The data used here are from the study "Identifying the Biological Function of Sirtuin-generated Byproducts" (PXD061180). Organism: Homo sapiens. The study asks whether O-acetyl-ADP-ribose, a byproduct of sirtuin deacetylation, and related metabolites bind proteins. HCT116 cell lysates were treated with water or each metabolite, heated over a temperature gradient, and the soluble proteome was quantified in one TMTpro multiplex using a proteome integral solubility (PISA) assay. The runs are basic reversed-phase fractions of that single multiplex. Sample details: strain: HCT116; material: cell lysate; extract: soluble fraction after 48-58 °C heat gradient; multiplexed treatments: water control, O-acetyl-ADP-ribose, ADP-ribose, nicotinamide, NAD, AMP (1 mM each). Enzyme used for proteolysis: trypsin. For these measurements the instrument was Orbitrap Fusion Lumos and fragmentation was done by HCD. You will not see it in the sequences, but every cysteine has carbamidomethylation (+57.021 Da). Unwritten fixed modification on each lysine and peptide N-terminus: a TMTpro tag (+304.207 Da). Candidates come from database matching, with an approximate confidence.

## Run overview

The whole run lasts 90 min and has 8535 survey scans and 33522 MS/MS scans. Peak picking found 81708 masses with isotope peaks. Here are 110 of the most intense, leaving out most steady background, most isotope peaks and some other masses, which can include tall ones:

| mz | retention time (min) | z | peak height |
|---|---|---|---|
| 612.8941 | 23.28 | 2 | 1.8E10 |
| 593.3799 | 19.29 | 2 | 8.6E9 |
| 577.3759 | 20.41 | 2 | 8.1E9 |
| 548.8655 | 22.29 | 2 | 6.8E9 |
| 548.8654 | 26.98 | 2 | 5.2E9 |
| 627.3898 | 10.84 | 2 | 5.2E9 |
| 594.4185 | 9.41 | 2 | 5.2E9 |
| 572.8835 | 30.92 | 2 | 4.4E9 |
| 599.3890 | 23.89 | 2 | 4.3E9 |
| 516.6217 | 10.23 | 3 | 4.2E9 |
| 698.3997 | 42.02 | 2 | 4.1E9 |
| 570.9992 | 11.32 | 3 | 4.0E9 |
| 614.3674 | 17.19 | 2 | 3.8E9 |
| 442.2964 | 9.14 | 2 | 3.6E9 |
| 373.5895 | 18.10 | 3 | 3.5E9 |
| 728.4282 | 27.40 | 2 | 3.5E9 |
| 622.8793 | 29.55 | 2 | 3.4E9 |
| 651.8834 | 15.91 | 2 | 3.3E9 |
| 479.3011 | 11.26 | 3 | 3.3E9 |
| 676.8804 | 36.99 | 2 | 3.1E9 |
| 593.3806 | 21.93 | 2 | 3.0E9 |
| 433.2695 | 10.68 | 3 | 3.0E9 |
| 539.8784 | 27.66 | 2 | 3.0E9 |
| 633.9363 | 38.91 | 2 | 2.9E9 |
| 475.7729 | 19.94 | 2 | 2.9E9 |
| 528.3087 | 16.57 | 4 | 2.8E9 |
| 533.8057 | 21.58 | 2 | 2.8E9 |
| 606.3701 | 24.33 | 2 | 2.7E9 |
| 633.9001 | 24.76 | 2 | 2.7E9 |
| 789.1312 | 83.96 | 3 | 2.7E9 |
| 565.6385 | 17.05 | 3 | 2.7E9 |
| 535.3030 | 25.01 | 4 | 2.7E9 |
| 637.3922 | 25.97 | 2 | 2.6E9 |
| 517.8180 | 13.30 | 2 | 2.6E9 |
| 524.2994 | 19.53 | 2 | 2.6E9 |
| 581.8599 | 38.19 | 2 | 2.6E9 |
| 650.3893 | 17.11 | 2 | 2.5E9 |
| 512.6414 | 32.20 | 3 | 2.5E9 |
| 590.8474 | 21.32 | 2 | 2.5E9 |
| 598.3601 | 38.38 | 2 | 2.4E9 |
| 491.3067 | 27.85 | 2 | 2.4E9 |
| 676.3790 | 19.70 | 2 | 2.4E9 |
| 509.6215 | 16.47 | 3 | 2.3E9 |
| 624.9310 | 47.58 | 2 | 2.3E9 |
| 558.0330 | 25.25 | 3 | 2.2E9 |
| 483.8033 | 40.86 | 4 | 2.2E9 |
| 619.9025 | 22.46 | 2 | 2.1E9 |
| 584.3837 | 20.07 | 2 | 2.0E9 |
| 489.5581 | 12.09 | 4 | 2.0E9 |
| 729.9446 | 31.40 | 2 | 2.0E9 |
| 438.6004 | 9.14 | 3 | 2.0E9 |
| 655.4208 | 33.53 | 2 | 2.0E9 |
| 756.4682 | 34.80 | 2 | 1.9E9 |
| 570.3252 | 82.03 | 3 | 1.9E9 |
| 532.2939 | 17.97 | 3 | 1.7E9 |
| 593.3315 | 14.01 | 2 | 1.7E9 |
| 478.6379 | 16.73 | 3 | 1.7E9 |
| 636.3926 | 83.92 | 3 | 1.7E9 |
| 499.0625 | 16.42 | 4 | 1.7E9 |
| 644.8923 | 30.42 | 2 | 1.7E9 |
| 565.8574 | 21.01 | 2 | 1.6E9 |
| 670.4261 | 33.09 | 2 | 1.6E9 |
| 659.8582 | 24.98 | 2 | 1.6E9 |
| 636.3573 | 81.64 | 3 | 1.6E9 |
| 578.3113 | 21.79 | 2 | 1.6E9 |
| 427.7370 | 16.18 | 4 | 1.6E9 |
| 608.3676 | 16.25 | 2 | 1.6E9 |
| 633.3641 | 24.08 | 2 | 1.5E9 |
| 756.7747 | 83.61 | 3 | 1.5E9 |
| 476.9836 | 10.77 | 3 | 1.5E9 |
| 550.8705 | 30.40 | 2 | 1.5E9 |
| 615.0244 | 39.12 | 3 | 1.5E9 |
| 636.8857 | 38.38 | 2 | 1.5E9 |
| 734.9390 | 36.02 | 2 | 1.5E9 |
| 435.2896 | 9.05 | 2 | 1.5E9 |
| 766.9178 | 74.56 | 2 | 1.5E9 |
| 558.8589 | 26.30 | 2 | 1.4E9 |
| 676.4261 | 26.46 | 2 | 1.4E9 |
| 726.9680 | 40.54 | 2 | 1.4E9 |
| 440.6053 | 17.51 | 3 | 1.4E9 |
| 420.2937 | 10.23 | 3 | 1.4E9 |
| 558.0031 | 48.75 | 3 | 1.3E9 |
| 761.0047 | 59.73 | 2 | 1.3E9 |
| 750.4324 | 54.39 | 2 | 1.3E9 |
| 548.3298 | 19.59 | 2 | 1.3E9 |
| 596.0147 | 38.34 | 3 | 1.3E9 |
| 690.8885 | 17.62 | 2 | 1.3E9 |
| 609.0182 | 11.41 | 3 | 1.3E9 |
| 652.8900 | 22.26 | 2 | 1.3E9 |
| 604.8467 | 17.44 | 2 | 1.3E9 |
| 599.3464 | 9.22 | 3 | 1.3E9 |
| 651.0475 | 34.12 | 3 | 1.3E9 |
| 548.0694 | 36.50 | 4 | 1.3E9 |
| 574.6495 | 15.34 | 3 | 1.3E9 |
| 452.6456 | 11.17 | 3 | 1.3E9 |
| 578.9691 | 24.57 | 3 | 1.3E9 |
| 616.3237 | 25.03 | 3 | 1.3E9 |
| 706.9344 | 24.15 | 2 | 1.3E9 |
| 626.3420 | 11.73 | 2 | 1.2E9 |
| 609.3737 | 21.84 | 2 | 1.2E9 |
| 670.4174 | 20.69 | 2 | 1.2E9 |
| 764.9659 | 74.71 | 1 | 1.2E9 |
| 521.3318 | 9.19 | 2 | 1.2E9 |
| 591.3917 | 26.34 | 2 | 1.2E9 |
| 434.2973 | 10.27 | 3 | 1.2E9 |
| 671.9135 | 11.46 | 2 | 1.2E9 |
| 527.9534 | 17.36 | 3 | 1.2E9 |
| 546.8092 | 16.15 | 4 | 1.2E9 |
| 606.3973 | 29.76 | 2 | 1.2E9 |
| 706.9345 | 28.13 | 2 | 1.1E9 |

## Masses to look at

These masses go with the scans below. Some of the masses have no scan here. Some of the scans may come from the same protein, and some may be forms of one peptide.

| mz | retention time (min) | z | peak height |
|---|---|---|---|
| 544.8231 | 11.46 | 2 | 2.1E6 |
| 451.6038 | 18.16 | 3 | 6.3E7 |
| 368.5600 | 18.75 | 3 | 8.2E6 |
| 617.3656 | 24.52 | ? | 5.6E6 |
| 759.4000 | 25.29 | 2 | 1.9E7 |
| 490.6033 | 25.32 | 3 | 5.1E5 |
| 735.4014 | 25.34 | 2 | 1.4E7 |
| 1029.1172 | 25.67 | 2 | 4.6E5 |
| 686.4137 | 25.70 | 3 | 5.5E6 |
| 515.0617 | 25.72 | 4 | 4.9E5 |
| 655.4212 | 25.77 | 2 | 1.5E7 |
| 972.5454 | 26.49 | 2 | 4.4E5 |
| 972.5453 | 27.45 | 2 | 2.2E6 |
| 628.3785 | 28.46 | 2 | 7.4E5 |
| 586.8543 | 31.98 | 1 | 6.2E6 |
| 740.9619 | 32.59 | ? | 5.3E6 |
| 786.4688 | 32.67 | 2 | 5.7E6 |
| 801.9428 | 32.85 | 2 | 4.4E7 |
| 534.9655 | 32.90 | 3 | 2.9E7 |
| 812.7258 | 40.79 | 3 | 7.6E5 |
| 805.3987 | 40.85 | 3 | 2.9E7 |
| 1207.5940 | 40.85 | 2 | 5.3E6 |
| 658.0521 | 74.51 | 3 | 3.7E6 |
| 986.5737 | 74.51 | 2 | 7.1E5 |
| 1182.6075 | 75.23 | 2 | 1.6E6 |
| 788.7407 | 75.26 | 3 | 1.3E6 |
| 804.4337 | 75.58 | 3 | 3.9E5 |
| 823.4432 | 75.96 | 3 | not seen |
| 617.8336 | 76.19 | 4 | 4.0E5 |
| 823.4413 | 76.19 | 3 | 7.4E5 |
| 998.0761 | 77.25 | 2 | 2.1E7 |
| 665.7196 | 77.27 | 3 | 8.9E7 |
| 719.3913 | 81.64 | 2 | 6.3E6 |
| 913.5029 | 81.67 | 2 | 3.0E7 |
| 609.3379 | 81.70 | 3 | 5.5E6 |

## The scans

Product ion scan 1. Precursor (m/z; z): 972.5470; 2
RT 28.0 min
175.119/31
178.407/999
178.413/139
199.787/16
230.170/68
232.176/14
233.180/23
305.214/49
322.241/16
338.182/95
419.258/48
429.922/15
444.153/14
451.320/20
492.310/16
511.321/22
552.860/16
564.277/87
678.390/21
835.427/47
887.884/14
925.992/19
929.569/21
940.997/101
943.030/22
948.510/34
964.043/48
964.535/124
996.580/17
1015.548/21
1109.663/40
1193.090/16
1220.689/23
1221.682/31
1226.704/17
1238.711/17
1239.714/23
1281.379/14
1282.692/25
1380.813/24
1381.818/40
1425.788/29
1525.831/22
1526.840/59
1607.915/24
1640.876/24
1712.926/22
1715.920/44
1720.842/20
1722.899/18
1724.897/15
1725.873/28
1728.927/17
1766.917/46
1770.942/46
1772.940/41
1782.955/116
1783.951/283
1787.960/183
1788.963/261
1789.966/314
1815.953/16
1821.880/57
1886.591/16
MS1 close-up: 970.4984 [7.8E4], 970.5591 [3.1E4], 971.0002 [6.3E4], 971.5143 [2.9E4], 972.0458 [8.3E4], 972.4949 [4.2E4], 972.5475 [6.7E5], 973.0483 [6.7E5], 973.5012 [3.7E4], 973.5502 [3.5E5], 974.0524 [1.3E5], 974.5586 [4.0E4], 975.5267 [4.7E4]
Annotation: y1 at 175.119, y2 at 338.182, y4 at 564.277, y5 at 996.580, y6 at 1109.663, y7 at 1238.711, y9 at 1525.831, b1 at 419.258, b4 at 835.427, b5 at 948.510, b6 at 1380.813, y7-H2O at 1220.689, y7-NH3 at 1221.682, a2 at 492.310, a3 at 678.390, cleaved tag at 305.214, y7 M+1 at 1239.714, b6 M+1 at 1381.818
Assignment: NTWELKPEYR (0.90)

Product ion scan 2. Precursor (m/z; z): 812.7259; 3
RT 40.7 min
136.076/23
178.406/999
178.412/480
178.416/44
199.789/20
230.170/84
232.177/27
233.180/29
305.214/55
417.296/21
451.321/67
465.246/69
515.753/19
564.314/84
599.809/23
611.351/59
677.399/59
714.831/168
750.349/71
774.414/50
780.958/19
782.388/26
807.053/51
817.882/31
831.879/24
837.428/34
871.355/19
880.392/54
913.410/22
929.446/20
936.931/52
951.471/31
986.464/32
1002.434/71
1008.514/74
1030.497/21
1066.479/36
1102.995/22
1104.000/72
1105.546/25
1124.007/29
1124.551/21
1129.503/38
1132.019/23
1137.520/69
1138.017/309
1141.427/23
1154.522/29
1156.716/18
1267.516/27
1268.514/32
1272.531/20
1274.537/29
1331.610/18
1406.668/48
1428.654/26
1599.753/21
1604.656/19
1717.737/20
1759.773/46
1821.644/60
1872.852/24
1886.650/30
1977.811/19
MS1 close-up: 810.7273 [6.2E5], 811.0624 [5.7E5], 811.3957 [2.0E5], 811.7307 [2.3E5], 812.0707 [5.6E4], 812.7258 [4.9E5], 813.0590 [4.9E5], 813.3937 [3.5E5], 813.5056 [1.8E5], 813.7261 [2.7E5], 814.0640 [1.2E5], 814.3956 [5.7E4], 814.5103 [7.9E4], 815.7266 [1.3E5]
Annotation: y1 at 451.321, y2 at 611.351, y3 at 774.414, y5 at 1008.514, y12 at 1599.753, y13 at 1759.773, y13^2 at 880.392, y14 at 1872.852, y14^2 at 936.931, y15^2 at 986.464, b1 at 465.246, b2 at 564.314, b3 at 677.399, b4 at 837.428, b6 at 951.471, b8 at 1105.546, b11 at 1428.654, parent-NH3^3 at 807.053, imm Y at 136.076, cleaved tag at 305.214
Assignment: CVICGGPGVSDAYYCK with a sodium ion in place of a proton (+21.982 Da) (unlocalised) (0.90)

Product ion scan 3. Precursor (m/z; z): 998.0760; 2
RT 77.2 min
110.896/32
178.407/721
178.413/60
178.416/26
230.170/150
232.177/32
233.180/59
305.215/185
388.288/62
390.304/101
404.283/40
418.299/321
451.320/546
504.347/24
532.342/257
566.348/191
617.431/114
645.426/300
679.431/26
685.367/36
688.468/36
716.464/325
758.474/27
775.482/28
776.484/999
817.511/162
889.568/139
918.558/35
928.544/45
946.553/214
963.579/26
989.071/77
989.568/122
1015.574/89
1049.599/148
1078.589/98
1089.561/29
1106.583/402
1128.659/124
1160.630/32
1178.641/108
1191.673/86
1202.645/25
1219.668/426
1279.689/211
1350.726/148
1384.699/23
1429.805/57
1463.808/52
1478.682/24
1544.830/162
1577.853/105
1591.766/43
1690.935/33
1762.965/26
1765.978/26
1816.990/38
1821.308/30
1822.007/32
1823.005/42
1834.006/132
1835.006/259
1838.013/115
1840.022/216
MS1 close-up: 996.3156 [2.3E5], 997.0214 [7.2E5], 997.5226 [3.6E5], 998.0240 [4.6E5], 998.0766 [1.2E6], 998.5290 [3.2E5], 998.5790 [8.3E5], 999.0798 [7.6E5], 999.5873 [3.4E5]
Annotation: y1 at 451.320, y2 at 566.348, y3 at 679.431, y4 at 776.484, y5 at 889.568, y6 at 1049.599, y7 at 1178.641, y8 at 1279.689, y9 at 1350.726, y10 at 1463.808, y11 at 1577.853, b1 at 418.299, b2 at 532.342, b3 at 645.426, b4 at 716.464, b5 at 817.511, b6 at 946.553, b7 at 1106.583, b8 at 1219.668, b10 at 1429.805, b11 at 1544.830, y4-H2O at 758.474, y7-H2O at 1160.630, b6-H2O at 928.544, b7-NH3 at 1089.561, b8-NH3 at 1202.645, a1 at 390.304, a2 at 504.347, a3 at 617.431, a4 at 688.468, a6 at 918.558, a7 at 1078.589, a8 at 1191.673, parent-H2O^2 at 989.071, parent-NH3^2 at 989.568, cleaved tag at 305.215
Assignment: LNLATECLPLDK (0.99)

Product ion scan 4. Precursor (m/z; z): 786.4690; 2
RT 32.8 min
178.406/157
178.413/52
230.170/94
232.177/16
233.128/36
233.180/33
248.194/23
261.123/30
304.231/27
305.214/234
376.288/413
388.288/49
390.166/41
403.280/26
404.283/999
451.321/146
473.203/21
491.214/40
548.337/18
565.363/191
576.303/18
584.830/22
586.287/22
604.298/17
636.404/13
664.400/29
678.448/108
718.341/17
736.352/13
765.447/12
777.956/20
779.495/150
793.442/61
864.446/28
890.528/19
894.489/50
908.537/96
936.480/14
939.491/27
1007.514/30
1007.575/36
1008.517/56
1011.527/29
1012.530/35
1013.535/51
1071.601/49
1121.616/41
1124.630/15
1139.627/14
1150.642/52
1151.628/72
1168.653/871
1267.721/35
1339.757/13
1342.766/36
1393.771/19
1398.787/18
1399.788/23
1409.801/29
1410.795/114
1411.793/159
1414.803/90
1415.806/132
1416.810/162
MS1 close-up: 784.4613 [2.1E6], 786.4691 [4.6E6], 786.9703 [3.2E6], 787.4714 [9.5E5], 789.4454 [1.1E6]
Annotation: y1 at 451.321, y2 at 565.363, y3 at 678.448, y4 at 779.495, y5 at 908.537, y6 at 1071.601, y7 at 1168.653, y7^2 at 584.830, b1 at 404.283, b3 at 664.400, b4 at 793.442, b5 at 894.489, b6 at 1007.575, b7 at 1121.616, y2-NH3 at 548.337, y5-H2O at 890.528, y7-H2O at 1150.642, y7-NH3 at 1151.628, a1 at 376.288, a3 at 636.404, a4 at 765.447, parent-NH3^2 at 777.956, internal PY-CO at 233.128, internal PY at 261.123, internal PYE at 390.166, internal PYET at 491.214, internal PYETL at 604.298, internal PYETLN at 718.341, cleaved tag at 305.214
Assignment: VPYETLNK (0.99)

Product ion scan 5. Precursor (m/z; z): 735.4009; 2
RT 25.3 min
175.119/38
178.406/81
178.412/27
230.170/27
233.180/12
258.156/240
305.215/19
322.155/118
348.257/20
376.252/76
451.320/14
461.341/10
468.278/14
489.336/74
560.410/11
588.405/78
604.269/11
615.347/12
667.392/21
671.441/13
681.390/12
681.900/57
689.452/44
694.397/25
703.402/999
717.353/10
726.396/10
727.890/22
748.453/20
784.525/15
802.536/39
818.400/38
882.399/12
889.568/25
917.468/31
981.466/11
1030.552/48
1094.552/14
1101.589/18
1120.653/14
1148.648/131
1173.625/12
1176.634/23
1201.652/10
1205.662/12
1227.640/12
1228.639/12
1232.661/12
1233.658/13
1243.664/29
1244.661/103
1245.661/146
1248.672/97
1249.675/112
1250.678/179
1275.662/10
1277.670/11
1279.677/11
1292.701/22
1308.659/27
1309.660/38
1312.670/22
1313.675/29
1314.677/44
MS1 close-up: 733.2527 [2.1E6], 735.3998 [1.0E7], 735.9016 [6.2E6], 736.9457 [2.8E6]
Annotation: y1 at 175.119, y2 at 322.155, y8 at 882.399, y9 at 981.466, y10 at 1094.552, b1 at 376.252, b2 at 489.336, b3 at 588.405, b4 at 689.452, b5 at 802.536, b6 at 889.568, b9 at 1148.648, y2-CH4SO at 258.156, y6-CH4SO at 604.269, y7-CH4SO at 717.353, y8-CH4SO at 818.400, y9-CH4SO at 917.468, y10-CH4SO at 1030.552, b4-H2O at 671.441, b5-H2O at 784.525, b10-H2O at 1277.670, a1 at 348.257, a2 at 461.341, a3 at 560.410, a9 at 1120.653, parent-CH4SO^2 at 703.402, parent-H2O^2 at 726.396, cleaved tag at 305.215
Assignment: ALVTLSSGDM[+15.9949]R (0.99)

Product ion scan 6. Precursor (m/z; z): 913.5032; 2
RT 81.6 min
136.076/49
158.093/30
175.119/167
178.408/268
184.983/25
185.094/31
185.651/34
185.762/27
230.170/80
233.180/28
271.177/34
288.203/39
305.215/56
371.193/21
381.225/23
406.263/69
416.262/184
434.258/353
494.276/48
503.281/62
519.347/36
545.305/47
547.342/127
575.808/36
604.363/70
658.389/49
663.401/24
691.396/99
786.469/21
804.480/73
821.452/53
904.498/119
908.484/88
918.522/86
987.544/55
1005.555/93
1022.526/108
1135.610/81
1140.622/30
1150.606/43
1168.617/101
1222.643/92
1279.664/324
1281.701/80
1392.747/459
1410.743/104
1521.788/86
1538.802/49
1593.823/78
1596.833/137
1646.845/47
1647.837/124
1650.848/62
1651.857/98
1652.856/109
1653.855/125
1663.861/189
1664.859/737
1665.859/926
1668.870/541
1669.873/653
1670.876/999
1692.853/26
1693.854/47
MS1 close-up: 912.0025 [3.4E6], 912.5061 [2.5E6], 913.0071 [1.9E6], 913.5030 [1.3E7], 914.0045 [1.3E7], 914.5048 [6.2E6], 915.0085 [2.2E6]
Annotation: y1 at 175.119, y2 at 288.203, y3 at 416.262, y4 at 545.305, y5 at 658.389, y6 at 821.452, y7 at 908.484, y8 at 1022.526, y9 at 1135.610, y10 at 1222.643, y11 at 1279.664, y12 at 1392.747, b1 at 434.258, b2 at 547.342, b3 at 604.363, b4 at 691.396, b5 at 804.480, b6 at 918.522, b7 at 1005.555, b8 at 1168.617, b9 at 1281.701, b10 at 1410.743, b11 at 1538.802, y1-NH3 at 158.093, y2-NH3 at 271.177, b5-H2O at 786.469, b7-H2O at 987.544, b8-H2O at 1150.606, b11-NH3 at 1521.788, a1 at 406.263, a2 at 519.347, a4 at 663.401, a8 at 1140.622, parent-H2O^2 at 904.498, internal LEQ at 371.193, imm Y at 136.076, cleaved tag at 305.215
Assignment: ELGSLNSYLEQLR (0.99)

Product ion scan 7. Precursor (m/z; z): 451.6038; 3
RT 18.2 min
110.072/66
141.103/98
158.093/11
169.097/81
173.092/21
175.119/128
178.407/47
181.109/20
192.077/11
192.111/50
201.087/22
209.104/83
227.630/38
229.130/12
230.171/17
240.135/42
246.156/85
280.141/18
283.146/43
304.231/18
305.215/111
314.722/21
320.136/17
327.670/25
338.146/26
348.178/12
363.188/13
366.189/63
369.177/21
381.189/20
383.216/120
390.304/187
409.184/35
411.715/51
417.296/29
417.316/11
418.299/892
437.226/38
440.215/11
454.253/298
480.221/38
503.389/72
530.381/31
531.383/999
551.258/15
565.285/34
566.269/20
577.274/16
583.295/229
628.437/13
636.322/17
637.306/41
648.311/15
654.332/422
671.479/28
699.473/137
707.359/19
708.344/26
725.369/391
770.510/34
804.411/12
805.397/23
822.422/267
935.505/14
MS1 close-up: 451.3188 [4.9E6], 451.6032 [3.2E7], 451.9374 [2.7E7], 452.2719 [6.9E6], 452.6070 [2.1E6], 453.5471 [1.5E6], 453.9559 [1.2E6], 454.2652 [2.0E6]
Annotation: y1 at 175.119, y2 at 246.156, y3 at 383.216, y3^2 at 192.111, y4 at 454.253, y4^2 at 227.630, y5 at 583.295, y6 at 654.332, y6^2 at 327.670, y7 at 725.369, y7^2 at 363.188, y8 at 822.422, y8^2 at 411.715, y9 at 935.505, b1 at 418.299, b2 at 531.383, b3 at 628.437, b4 at 699.473, b5 at 770.510, y1-NH3 at 158.093, y2-NH3 at 229.130, y3-NH3 at 366.189, y4-NH3 at 437.226, y5-H2O at 565.285, y5-NH3 at 566.269, y5-H2O^2 at 283.146, y6-H2O at 636.322, y6-NH3 at 637.306, y7-H2O at 707.359, y7-NH3 at 708.344, y8-H2O at 804.411, y8-NH3 at 805.397, a1 at 390.304, a2 at 503.389, a4 at 671.479, internal PA-CO at 141.103, internal PA at 169.097, internal AE-CO at 173.092, internal AH-CO at 181.109, internal AE at 201.087, internal AH at 209.104, internal PAA at 240.135, internal AHA at 280.141, internal EAH-H2O at 320.136, internal EAH at 338.146, internal PAAE at 369.177, internal AEAH at 409.184, internal PAAEA at 440.215, internal PAAEAH at 577.274, imm H at 110.072, cleaved tag at 305.215
Assignment: LLPAAEAHAR (0.99)

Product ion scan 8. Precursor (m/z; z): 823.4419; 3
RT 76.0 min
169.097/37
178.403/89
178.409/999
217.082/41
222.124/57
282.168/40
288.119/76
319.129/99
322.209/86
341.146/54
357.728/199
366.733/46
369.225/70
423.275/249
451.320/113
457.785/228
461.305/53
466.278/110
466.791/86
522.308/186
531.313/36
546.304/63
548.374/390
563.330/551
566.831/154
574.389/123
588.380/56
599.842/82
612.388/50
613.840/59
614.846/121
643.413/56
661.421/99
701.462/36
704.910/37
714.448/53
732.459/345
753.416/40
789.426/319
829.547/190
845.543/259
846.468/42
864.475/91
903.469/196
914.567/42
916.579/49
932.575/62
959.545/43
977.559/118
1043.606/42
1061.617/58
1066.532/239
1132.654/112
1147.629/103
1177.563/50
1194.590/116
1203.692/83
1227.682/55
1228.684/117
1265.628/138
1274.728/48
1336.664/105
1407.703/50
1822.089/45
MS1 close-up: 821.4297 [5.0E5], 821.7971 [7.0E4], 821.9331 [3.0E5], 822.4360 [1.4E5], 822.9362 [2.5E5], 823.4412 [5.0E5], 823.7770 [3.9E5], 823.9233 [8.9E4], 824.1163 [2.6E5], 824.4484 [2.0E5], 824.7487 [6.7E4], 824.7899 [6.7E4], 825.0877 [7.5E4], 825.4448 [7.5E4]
Annotation: y3 at 369.225, y4 at 466.278, y5 at 563.330, y5^2 at 282.168, y7 at 789.426, y8 at 903.469, y9 at 1066.532, y10 at 1194.590, y11 at 1265.628, y12 at 1336.664, y13 at 1407.703, b2 at 461.305, b3 at 574.389, b4 at 661.421, b5 at 732.459, b6 at 845.543, b7 at 932.575, b8 at 1061.617, b9 at 1132.654, b10 at 1203.692, b11 at 1274.728, y5-NH3 at 546.304, y10-NH3 at 1177.563, b4-H2O at 643.413, b5-H2O at 714.448, b7-H2O at 914.567, b8-H2O at 1043.606, internal SE at 217.082, internal SEA at 288.119, internal NPE at 341.146
Assignment: GVISAISEAAAQYNPEPPPPR (0.99)

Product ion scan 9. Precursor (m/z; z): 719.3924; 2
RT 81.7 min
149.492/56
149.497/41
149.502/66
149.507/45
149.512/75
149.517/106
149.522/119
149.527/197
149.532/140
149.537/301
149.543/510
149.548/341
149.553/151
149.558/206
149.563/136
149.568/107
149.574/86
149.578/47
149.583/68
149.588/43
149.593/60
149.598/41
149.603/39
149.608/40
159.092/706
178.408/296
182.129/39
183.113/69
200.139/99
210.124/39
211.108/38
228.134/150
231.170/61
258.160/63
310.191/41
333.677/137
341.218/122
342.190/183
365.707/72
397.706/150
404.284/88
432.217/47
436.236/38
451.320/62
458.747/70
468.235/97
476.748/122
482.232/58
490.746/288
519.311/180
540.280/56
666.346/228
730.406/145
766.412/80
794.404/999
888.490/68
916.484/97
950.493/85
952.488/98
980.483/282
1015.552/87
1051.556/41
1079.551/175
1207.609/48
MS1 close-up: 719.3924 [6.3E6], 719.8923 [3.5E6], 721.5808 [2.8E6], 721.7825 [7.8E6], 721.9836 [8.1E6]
Annotation: y2 at 231.170, b1 at 404.284, b2 at 519.311, b3 at 666.346, b4 at 794.404, b5 at 980.483, b6 at 1079.551, b7 at 1207.609, y3-H2O at 341.218, b4-CH4SO at 730.406, b5-CH4SO at 916.484, b6-CH4SO at 1015.552, a4 at 766.412, a5 at 952.488, a6 at 1051.556, imm W at 159.092
Assignment: VDM[+15.9949]QWVQVL (0.99)

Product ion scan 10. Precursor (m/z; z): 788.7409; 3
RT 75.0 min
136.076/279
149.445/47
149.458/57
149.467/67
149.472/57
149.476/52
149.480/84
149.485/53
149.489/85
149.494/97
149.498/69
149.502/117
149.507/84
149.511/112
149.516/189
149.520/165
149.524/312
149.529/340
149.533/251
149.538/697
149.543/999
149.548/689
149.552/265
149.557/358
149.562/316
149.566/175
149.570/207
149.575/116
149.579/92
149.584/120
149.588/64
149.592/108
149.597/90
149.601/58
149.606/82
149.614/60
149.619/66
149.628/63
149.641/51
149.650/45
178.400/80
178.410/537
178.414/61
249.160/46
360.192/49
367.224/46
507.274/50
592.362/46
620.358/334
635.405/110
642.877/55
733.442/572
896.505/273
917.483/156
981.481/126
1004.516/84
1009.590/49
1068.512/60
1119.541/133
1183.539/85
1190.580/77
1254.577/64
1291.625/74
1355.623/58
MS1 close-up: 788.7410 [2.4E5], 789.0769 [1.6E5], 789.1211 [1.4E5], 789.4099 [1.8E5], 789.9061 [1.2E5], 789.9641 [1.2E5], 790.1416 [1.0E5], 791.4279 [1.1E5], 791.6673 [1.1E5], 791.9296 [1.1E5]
Annotation: y8 at 981.481, y9 at 1068.512, y10 at 1183.539, y11 at 1254.577, y12 at 1355.623, b2 at 507.274, b3 at 620.358, b4 at 733.442, b5 at 896.505, b6 at 1009.590, y8-CH4SO at 917.483, y9-CH4SO at 1004.516, y10-CH4SO at 1119.541, y11-CH4SO at 1190.580, y12-CH4SO at 1291.625, a3 at 592.362, imm Y at 136.076
Assignment: DSIIYLTADSPNVM[+15.9949]TTFR (0.99)

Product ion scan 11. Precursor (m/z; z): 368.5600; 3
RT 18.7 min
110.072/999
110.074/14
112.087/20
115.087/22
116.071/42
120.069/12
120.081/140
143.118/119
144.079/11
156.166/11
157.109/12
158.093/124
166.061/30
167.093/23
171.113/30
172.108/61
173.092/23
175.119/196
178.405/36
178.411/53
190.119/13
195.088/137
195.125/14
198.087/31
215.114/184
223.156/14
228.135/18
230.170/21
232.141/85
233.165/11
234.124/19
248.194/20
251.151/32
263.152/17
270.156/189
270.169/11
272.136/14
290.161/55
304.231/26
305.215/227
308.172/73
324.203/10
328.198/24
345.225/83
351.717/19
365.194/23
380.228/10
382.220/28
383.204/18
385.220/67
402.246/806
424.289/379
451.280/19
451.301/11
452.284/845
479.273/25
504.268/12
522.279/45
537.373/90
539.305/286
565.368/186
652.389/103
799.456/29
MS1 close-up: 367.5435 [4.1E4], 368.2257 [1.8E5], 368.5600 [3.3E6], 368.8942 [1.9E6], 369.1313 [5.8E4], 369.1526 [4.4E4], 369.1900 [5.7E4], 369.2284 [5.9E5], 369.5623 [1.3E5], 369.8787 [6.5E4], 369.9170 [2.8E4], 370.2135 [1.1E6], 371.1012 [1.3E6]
Annotation: y1 at 175.119, y2 at 232.141, y3 at 345.225, y4 at 402.246, y5 at 539.305, y5^2 at 270.156, y6 at 652.389, b1 at 452.284, b2 at 565.368, b3^2 at 351.717, b4^2 at 380.228, y1-H2O at 157.109, y1-NH3 at 158.093, y2-NH3 at 215.114, y3-NH3 at 328.198, y4-NH3 at 385.220, y5-NH3 at 522.279, a1 at 424.289, a2 at 537.373, internal GI-CO at 143.118, internal HG-CO at 167.093, internal GI at 171.113, internal HG at 195.088, internal IH-CO at 223.156, internal GIG at 228.135, internal IH at 251.151, internal IHG at 308.172, internal HGIG at 365.194, imm H at 110.072, imm R-NH3 at 112.087, imm F at 120.081, cleaved tag at 305.215
Assignment: FIHGIGR (0.99)

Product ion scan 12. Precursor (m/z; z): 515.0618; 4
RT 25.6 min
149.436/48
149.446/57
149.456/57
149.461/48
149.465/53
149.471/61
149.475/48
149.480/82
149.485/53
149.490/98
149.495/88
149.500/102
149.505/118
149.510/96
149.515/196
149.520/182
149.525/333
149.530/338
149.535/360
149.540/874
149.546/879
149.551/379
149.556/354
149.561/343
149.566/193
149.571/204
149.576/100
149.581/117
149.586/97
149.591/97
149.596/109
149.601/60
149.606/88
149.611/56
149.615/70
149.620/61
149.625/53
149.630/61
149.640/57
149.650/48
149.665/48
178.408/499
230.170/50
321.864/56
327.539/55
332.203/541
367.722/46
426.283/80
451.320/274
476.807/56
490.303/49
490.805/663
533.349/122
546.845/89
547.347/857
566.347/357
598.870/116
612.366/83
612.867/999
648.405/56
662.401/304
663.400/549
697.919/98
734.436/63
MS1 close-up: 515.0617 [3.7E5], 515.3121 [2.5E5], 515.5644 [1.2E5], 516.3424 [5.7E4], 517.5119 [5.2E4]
Annotation: y1 at 451.320, y2 at 566.347, y3 at 663.400, y3^2 at 332.203, y4 at 734.436, y4^2 at 367.722, b2^2 at 426.283, b3^2 at 490.805, b4^2 at 547.347, b5^2 at 612.867, b6^2 at 662.401, b7^2 at 697.919
Assignment: KNEIMVAPDK (0.99)

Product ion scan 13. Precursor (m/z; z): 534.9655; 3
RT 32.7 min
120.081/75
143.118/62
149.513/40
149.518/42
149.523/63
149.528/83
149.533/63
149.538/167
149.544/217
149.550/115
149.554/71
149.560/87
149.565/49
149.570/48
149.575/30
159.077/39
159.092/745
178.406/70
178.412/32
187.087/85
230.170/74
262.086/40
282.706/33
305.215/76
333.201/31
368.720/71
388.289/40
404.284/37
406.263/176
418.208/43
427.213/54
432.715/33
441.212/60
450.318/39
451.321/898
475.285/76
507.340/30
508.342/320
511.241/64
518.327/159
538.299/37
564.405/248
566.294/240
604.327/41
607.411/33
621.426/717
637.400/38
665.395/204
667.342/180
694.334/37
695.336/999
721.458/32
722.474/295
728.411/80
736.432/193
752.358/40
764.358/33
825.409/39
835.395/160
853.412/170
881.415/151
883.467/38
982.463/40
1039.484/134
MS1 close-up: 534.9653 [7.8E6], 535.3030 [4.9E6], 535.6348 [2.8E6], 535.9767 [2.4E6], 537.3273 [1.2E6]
Annotation: y1 at 451.321, y2 at 564.405, y2^2 at 282.706, y3 at 621.426, y4 at 722.474, b1 at 406.263, b2 at 566.294, b3 at 695.336, b4 at 881.415, b5 at 982.463, b6 at 1039.484, a2 at 538.299, a3 at 667.342, internal TG at 159.077, imm W at 159.092, cleaved tag at 305.215
Assignment: TCEWTGLK (0.99)

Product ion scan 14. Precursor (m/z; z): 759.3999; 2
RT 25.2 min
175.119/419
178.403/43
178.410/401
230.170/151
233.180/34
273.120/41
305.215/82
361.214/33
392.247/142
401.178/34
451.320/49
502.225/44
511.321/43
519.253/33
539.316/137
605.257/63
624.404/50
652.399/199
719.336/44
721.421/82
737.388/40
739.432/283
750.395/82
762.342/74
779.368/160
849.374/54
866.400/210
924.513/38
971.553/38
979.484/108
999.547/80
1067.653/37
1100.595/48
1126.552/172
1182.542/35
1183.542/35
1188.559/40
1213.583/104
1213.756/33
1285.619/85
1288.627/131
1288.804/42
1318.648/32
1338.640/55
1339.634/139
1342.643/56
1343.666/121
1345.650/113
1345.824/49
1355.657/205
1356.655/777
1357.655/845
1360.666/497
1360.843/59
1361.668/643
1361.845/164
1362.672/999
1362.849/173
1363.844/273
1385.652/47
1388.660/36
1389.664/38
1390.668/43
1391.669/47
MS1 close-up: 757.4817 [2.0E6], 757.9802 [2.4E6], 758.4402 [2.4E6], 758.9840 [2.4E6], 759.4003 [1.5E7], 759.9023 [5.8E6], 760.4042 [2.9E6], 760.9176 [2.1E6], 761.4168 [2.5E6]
Annotation: y1 at 175.119, y4 at 519.253, y6 at 779.368, y7 at 866.400, y8 at 979.484, y9 at 1126.552, b1 at 392.247, b2 at 539.316, b3 at 652.399, b4 at 739.432, b6 at 999.547, b7 at 1100.595, y2-NH3 at 273.120, y3-NH3 at 401.178, y4-NH3 at 502.225, y6-NH3 at 762.342, y7-NH3 at 849.374, b4-H2O at 721.421, a2 at 511.321, a3 at 624.404, a6 at 971.553, parent-H2O^2 at 750.395, internal PYTQD at 605.257, cleaved tag at 305.215
Assignment: SFISPYTQDR (0.99)

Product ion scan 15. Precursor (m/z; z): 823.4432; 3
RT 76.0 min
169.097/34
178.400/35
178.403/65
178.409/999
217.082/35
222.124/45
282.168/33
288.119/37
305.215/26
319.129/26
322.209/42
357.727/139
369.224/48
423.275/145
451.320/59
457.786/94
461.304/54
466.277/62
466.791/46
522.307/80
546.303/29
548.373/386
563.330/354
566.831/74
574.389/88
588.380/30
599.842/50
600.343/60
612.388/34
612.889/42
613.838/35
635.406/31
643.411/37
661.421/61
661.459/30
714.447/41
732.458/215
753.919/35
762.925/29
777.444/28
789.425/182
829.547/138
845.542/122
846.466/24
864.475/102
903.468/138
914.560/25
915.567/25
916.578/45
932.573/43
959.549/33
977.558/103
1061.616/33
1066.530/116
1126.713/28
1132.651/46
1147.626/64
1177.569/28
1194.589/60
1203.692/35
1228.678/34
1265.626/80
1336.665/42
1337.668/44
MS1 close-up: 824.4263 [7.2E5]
The same precursor as scan 8 and at about the same time. The peaks in common include that scan's y5, y5^2, y7, y8, y9, y10, y11 and y12.
Annotation: y3 at 369.224, y4 at 466.277, y5 at 563.330, y5^2 at 282.168, y7 at 789.425, y8 at 903.468, y9 at 1066.530, y10 at 1194.589, y11 at 1265.626, y12 at 1336.665, b2 at 461.304, b3 at 574.389, b4 at 661.421, b5 at 732.458, b6 at 845.542, b7 at 932.573, b8 at 1061.616, b9 at 1132.651, b10 at 1203.692, y5-NH3 at 546.303, y10-NH3 at 1177.569, b4-H2O at 643.411, b5-H2O at 714.447, b7-H2O at 914.560, internal SEA at 288.119, cleaved tag at 305.215, b7-H2O M+1 at 915.567, y12 M+1 at 1337.668
Assignment: GVISAISEAAAQYNPEPPPPR (0.99)

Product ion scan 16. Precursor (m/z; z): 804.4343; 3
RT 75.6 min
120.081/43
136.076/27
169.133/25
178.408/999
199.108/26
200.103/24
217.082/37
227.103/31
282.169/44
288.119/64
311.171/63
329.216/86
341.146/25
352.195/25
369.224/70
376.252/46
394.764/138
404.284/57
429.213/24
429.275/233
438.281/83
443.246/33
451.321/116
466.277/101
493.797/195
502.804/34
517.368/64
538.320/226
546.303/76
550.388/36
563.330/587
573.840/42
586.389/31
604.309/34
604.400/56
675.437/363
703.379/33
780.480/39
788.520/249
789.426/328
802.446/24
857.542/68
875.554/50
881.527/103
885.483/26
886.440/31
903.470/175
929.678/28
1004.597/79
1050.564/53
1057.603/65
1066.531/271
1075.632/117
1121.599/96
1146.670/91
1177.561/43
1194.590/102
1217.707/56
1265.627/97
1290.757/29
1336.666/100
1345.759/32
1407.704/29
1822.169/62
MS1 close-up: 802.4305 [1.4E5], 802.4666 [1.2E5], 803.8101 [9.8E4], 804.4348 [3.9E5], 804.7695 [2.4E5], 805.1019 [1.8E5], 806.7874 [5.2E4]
Against scan 8, the neutral mass is about 57.02 Da lighter. The peaks in common include that scan's y5^2, y7, y8, y9, y10, y11, y12 and y13. Moved by the same mass: scan 8's b2 to 404.284 (b1 here), b3 to 517.368 (b2 here), b4 to 604.400 (b3 here), b5 to 675.437 (b4 here), b6 to 788.520 (b5 here).
Annotation: y3 at 369.224, y4 at 466.277, y5 at 563.330, y5^2 at 282.169, y7 at 789.426, y8 at 903.470, y9 at 1066.531, y10 at 1194.590, y11 at 1265.627, y12 at 1336.666, y13 at 1407.704, b1 at 404.284, b2 at 517.368, b3 at 604.400, b4 at 675.437, b5 at 788.520, b6 at 875.554, b7 at 1004.597, b8 at 1075.632, b9 at 1146.670, b10 at 1217.707, b11 at 1345.759, y3-NH3 at 352.195, y5-NH3 at 546.303, y8-NH3 at 886.440, y10-NH3 at 1177.561, b3-H2O at 586.389, b6-H2O at 857.542, internal PE-CO at 199.108, internal AQ at 200.103, internal SE at 217.082, internal PE at 227.103, internal SEA at 288.119, internal NPE at 341.146, imm Y at 136.076
Assignment: VISAISEAAAQYNPEPPPPR (0.99)

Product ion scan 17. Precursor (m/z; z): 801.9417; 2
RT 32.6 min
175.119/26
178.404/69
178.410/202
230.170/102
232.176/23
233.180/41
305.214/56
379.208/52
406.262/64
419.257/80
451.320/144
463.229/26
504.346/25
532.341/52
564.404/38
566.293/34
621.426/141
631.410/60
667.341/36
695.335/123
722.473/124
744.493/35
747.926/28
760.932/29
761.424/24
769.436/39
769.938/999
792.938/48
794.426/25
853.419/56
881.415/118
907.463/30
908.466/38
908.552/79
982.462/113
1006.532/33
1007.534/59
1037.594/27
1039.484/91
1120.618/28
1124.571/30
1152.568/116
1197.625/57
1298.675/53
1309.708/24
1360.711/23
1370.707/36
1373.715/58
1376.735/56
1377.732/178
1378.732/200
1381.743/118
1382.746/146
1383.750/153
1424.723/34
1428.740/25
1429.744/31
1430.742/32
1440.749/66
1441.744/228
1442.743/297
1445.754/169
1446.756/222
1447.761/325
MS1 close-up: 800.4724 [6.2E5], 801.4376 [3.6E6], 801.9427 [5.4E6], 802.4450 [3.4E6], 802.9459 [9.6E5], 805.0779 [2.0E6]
The same neutral mass as scan 13, at another charge and at about the same time. Shared peaks include scan 13's b3, b4, b5, b6, y1, y2, y3 and y4.
Annotation: y1 at 451.320, y2 at 564.404, y3 at 621.426, y4 at 722.473, y5 at 908.552, y6 at 1037.594, y7 at 1197.625, b1 at 406.262, b2 at 566.293, b3 at 695.335, b4 at 881.415, b5 at 982.462, b6 at 1039.484, b7 at 1152.568, a3 at 667.341, a4 at 853.419, a7 at 1124.571, parent-H2O^2 at 792.938, cleaved tag at 305.214
Assignment: TCEWTGLK (0.99)

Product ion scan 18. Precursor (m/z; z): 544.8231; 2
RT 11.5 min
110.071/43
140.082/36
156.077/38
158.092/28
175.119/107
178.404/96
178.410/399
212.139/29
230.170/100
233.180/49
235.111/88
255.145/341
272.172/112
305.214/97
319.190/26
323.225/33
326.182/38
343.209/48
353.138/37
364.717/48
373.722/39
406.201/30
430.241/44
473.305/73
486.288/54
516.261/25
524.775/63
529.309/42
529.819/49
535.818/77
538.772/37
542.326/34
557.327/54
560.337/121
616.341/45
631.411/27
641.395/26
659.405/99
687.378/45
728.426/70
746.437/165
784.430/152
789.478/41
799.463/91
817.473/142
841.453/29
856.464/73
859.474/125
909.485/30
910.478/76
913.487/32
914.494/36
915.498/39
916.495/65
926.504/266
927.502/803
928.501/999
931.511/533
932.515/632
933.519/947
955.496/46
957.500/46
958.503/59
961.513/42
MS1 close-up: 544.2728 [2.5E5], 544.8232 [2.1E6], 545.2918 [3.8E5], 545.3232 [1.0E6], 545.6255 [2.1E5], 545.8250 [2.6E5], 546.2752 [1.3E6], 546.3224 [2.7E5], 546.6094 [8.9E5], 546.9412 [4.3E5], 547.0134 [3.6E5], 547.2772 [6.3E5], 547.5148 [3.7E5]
Annotation: y1 at 175.119, y2 at 272.172, y3 at 343.209, y4 at 430.241, y5 at 529.309, y6 at 616.341, y7 at 687.378, b2 at 473.305, b3 at 560.337, b4 at 659.405, b5 at 746.437, b6 at 817.473, y1-NH3 at 158.092, y2-NH3 at 255.145, y3-NH3 at 326.182, b3-H2O at 542.326, b4-H2O at 641.395, b5-H2O at 728.426, b6-H2O at 799.463, a4 at 631.411, a6 at 789.478, parent-H2O^2 at 535.818, cleaved tag at 305.214
Assignment: PASVSAPR (0.99)

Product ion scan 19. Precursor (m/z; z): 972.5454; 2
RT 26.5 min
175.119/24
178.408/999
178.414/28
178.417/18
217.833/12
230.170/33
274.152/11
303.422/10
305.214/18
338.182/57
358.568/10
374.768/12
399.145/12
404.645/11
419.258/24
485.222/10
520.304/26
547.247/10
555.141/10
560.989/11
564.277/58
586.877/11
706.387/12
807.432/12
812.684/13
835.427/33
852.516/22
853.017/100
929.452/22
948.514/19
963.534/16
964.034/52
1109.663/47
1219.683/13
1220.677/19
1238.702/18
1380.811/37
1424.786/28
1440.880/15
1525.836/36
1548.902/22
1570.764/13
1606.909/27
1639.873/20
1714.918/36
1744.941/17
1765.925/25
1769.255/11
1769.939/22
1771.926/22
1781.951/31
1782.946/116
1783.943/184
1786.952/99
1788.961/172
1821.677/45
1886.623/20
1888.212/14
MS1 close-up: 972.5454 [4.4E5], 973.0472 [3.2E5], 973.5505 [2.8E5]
The same precursor as scan 1, but 2 min earlier. Shared peaks include scan 1's b5, b6, y1, y2, y4, y6, y7 and y9.
Annotation: y1 at 175.119, y2 at 338.182, y4 at 564.277, y6 at 1109.663, y7 at 1238.702, y8 at 1424.786, y9 at 1525.836, b1 at 419.258, b2 at 520.304, b3 at 706.387, b4 at 835.427, b5 at 948.514, b6 at 1380.811, b8 at 1606.909, y4-NH3 at 547.247, a4 at 807.432, parent-H2O^2 at 963.534, parent-NH3^2 at 964.034, cleaved tag at 305.214
Assignment: NTWELKPEYR (0.99)

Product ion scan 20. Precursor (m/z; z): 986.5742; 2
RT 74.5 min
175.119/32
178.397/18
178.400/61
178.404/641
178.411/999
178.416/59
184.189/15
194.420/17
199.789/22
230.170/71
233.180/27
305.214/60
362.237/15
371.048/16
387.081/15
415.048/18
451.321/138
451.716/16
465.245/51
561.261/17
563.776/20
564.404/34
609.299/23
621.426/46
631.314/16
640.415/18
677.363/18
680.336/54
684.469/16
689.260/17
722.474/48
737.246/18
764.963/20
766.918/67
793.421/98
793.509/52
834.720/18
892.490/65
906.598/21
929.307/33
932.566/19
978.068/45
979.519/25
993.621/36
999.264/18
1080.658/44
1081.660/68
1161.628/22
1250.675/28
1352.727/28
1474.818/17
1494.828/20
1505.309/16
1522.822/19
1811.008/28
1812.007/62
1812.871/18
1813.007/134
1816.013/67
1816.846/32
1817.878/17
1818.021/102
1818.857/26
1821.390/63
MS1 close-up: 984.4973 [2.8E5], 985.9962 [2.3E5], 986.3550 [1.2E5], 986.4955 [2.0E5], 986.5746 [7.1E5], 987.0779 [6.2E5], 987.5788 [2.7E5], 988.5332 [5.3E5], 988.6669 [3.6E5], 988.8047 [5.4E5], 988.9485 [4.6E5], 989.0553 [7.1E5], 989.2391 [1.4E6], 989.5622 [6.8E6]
Annotation: y1 at 451.321, y2 at 564.404, y3 at 621.426, y4 at 722.474, y5 at 793.509, y6 at 906.598, y7 at 993.621, y8 at 1080.658, b1 at 465.245, b3 at 609.299, b4 at 680.336, b5 at 793.421, b6 at 892.490, b7 at 979.519, b10 at 1250.675, b9-H2O at 1161.628, parent-NH3^2 at 978.068, cleaved tag at 305.214
Assignment: CGSALVSSLATGLK (0.99)

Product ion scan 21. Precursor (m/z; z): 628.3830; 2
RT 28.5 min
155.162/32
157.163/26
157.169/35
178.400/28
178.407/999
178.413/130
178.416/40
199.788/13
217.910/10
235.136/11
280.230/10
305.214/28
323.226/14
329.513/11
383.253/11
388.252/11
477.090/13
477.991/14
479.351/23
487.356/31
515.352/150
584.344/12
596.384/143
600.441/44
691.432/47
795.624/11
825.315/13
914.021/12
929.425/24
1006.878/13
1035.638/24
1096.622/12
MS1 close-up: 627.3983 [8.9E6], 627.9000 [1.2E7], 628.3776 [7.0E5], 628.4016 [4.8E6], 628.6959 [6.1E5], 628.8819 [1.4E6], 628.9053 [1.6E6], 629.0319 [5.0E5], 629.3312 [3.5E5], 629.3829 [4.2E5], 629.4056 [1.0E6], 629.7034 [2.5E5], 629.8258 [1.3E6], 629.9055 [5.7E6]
Annotation: none made
Assignment: no peptide assigned

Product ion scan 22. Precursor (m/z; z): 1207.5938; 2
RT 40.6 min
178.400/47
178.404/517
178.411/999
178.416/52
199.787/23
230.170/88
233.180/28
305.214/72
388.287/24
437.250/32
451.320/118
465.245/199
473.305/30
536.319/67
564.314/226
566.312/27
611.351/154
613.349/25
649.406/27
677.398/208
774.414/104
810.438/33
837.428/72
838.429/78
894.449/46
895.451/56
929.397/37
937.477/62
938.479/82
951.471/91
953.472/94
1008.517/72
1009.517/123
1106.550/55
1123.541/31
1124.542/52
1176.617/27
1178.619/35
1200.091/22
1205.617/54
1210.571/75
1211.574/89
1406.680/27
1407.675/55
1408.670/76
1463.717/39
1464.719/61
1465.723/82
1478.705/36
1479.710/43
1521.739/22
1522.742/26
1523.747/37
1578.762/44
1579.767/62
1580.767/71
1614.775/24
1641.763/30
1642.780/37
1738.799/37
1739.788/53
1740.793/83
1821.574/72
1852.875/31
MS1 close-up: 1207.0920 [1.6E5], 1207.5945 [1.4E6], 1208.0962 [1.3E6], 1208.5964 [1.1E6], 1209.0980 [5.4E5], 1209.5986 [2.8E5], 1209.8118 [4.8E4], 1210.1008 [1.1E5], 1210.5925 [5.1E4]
Relative to scan 2, this peptide measures about 21.98 Da lighter. Recurring here: that scan's b2, b3, b4, b6, y1, y2, y3 and y5. Moved by the same mass: that scan's b11 to 1406.680.
Annotation: y1 at 451.320, y2 at 611.351, y3 at 774.414, y4 at 937.477, y5 at 1008.517, y6 at 1123.541, y7 at 1210.571, y10 at 1463.717, b1 at 465.245, b2 at 564.314, b3 at 677.398, b4 at 837.428, b5 at 894.449, b6 at 951.471, b11 at 1406.680, a1 at 437.250, a2 at 536.319, a3 at 649.406, cleaved tag at 305.214, y7 M+1 at 1211.574, y10 M+1 at 1464.719, y10 M+2 at 1465.723
Assignment: CVICGGPGVSDAYYCK (0.99)

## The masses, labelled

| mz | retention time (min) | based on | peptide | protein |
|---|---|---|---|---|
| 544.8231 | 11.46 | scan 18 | PASVSAPR | GTF2F2 |
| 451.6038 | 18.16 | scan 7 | LLPAAEAHAR | TRIM72 |
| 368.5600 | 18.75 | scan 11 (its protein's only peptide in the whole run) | FIHGIGR | SEPSECS (rests on one peptide) |
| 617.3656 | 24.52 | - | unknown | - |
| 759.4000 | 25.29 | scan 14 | SFISPYTQDR | PAPSS1 |
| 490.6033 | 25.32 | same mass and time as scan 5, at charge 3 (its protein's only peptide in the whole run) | ALVTLSSGDM[+15.9949]R | RFC5 (rests on one peptide) |
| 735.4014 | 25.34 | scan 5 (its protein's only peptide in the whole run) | ALVTLSSGDM[+15.9949]R | RFC5 (rests on one peptide) |
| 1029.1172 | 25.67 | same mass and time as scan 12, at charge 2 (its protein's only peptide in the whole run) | KNEIMVAPDK | DYNLRB1 (rests on one peptide) |
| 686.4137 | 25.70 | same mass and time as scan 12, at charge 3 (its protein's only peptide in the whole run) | KNEIMVAPDK | DYNLRB1 (rests on one peptide) |
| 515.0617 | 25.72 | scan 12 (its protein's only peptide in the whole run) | KNEIMVAPDK | DYNLRB1 (rests on one peptide) |
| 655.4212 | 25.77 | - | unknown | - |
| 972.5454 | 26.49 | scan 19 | NTWELKPEYR | GTF2F2 |
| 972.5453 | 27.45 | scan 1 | NTWELKPEYR | GTF2F2 |
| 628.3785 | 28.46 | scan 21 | unknown | - |
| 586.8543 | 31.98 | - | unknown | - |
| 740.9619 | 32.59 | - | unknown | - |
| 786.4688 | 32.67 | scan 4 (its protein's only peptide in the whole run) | VPYETLNK | MAEA (rests on one peptide) |
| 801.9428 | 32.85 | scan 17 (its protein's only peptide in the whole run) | TCEWTGLK | WDR82 (rests on one peptide) |
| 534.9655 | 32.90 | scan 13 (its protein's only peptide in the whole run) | TCEWTGLK | WDR82 (rests on one peptide) |
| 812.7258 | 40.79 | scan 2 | CVICGGPGVSDAYYCK with a sodium ion in place of a proton (+21.982 Da); the site is not settled | PHF5A |
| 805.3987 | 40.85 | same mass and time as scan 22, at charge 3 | CVICGGPGVSDAYYCK | PHF5A |
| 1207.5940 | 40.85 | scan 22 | CVICGGPGVSDAYYCK | PHF5A |
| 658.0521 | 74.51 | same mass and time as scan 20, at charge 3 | CGSALVSSLATGLK | CWF19L1 |
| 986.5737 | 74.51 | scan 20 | CGSALVSSLATGLK | CWF19L1 |
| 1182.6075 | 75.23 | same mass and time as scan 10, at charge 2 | DSIIYLTADSPNVM[+15.9949]TTFR | TRMT10C |
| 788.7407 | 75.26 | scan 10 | DSIIYLTADSPNVM[+15.9949]TTFR | TRMT10C |
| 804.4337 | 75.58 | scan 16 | VISAISEAAAQYNPEPPPPR | CAPNS1 |
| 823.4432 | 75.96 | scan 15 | GVISAISEAAAQYNPEPPPPR | CAPNS1 |
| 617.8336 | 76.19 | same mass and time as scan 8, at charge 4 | GVISAISEAAAQYNPEPPPPR | CAPNS1 |
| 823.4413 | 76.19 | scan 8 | GVISAISEAAAQYNPEPPPPR | CAPNS1 |
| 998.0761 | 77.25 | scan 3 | LNLATECLPLDK | TRMT10C |
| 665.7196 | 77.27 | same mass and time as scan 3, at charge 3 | LNLATECLPLDK | TRMT10C |
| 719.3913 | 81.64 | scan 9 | VDM[+15.9949]QWVQVL | PAPSS1 |
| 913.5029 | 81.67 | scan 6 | ELGSLNSYLEQLR | TRIM72 |
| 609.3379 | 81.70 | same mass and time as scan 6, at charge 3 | ELGSLNSYLEQLR | TRIM72 |

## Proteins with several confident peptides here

- Scans 1, 18 and 19: 2 peptides of General transcription factor IIF subunit 2 (GTF2F2, P13984). These scans cover residues 72-79 and 231-240 of its 249 residues.
- Scans 3 and 10: 2 peptides of tRNA methyltransferase 10 homolog C (TRMT10C, Q7L0Y3). These scans cover residues 285-302 and 329-340 of its 403 residues.
- Scans 6 and 7: 2 peptides of Tripartite motif-containing protein 72 (TRIM72, Q6ZMU5). These scans cover residues 119-128 and 208-220 of its 477 residues.
- Scans 8, 15 and 16: 2 peptides of Calpain small subunit 1 (CAPNS1, P04632). These scans cover residues 64-84 of its 268 residues.
- Scans 9 and 14: 2 peptides of Bifunctional 3'-phosphoadenosine 5'-phosphosulfate synthase 1 (PAPSS1, O43252). These scans cover residues 130-139 and 262-270 of its 624 residues.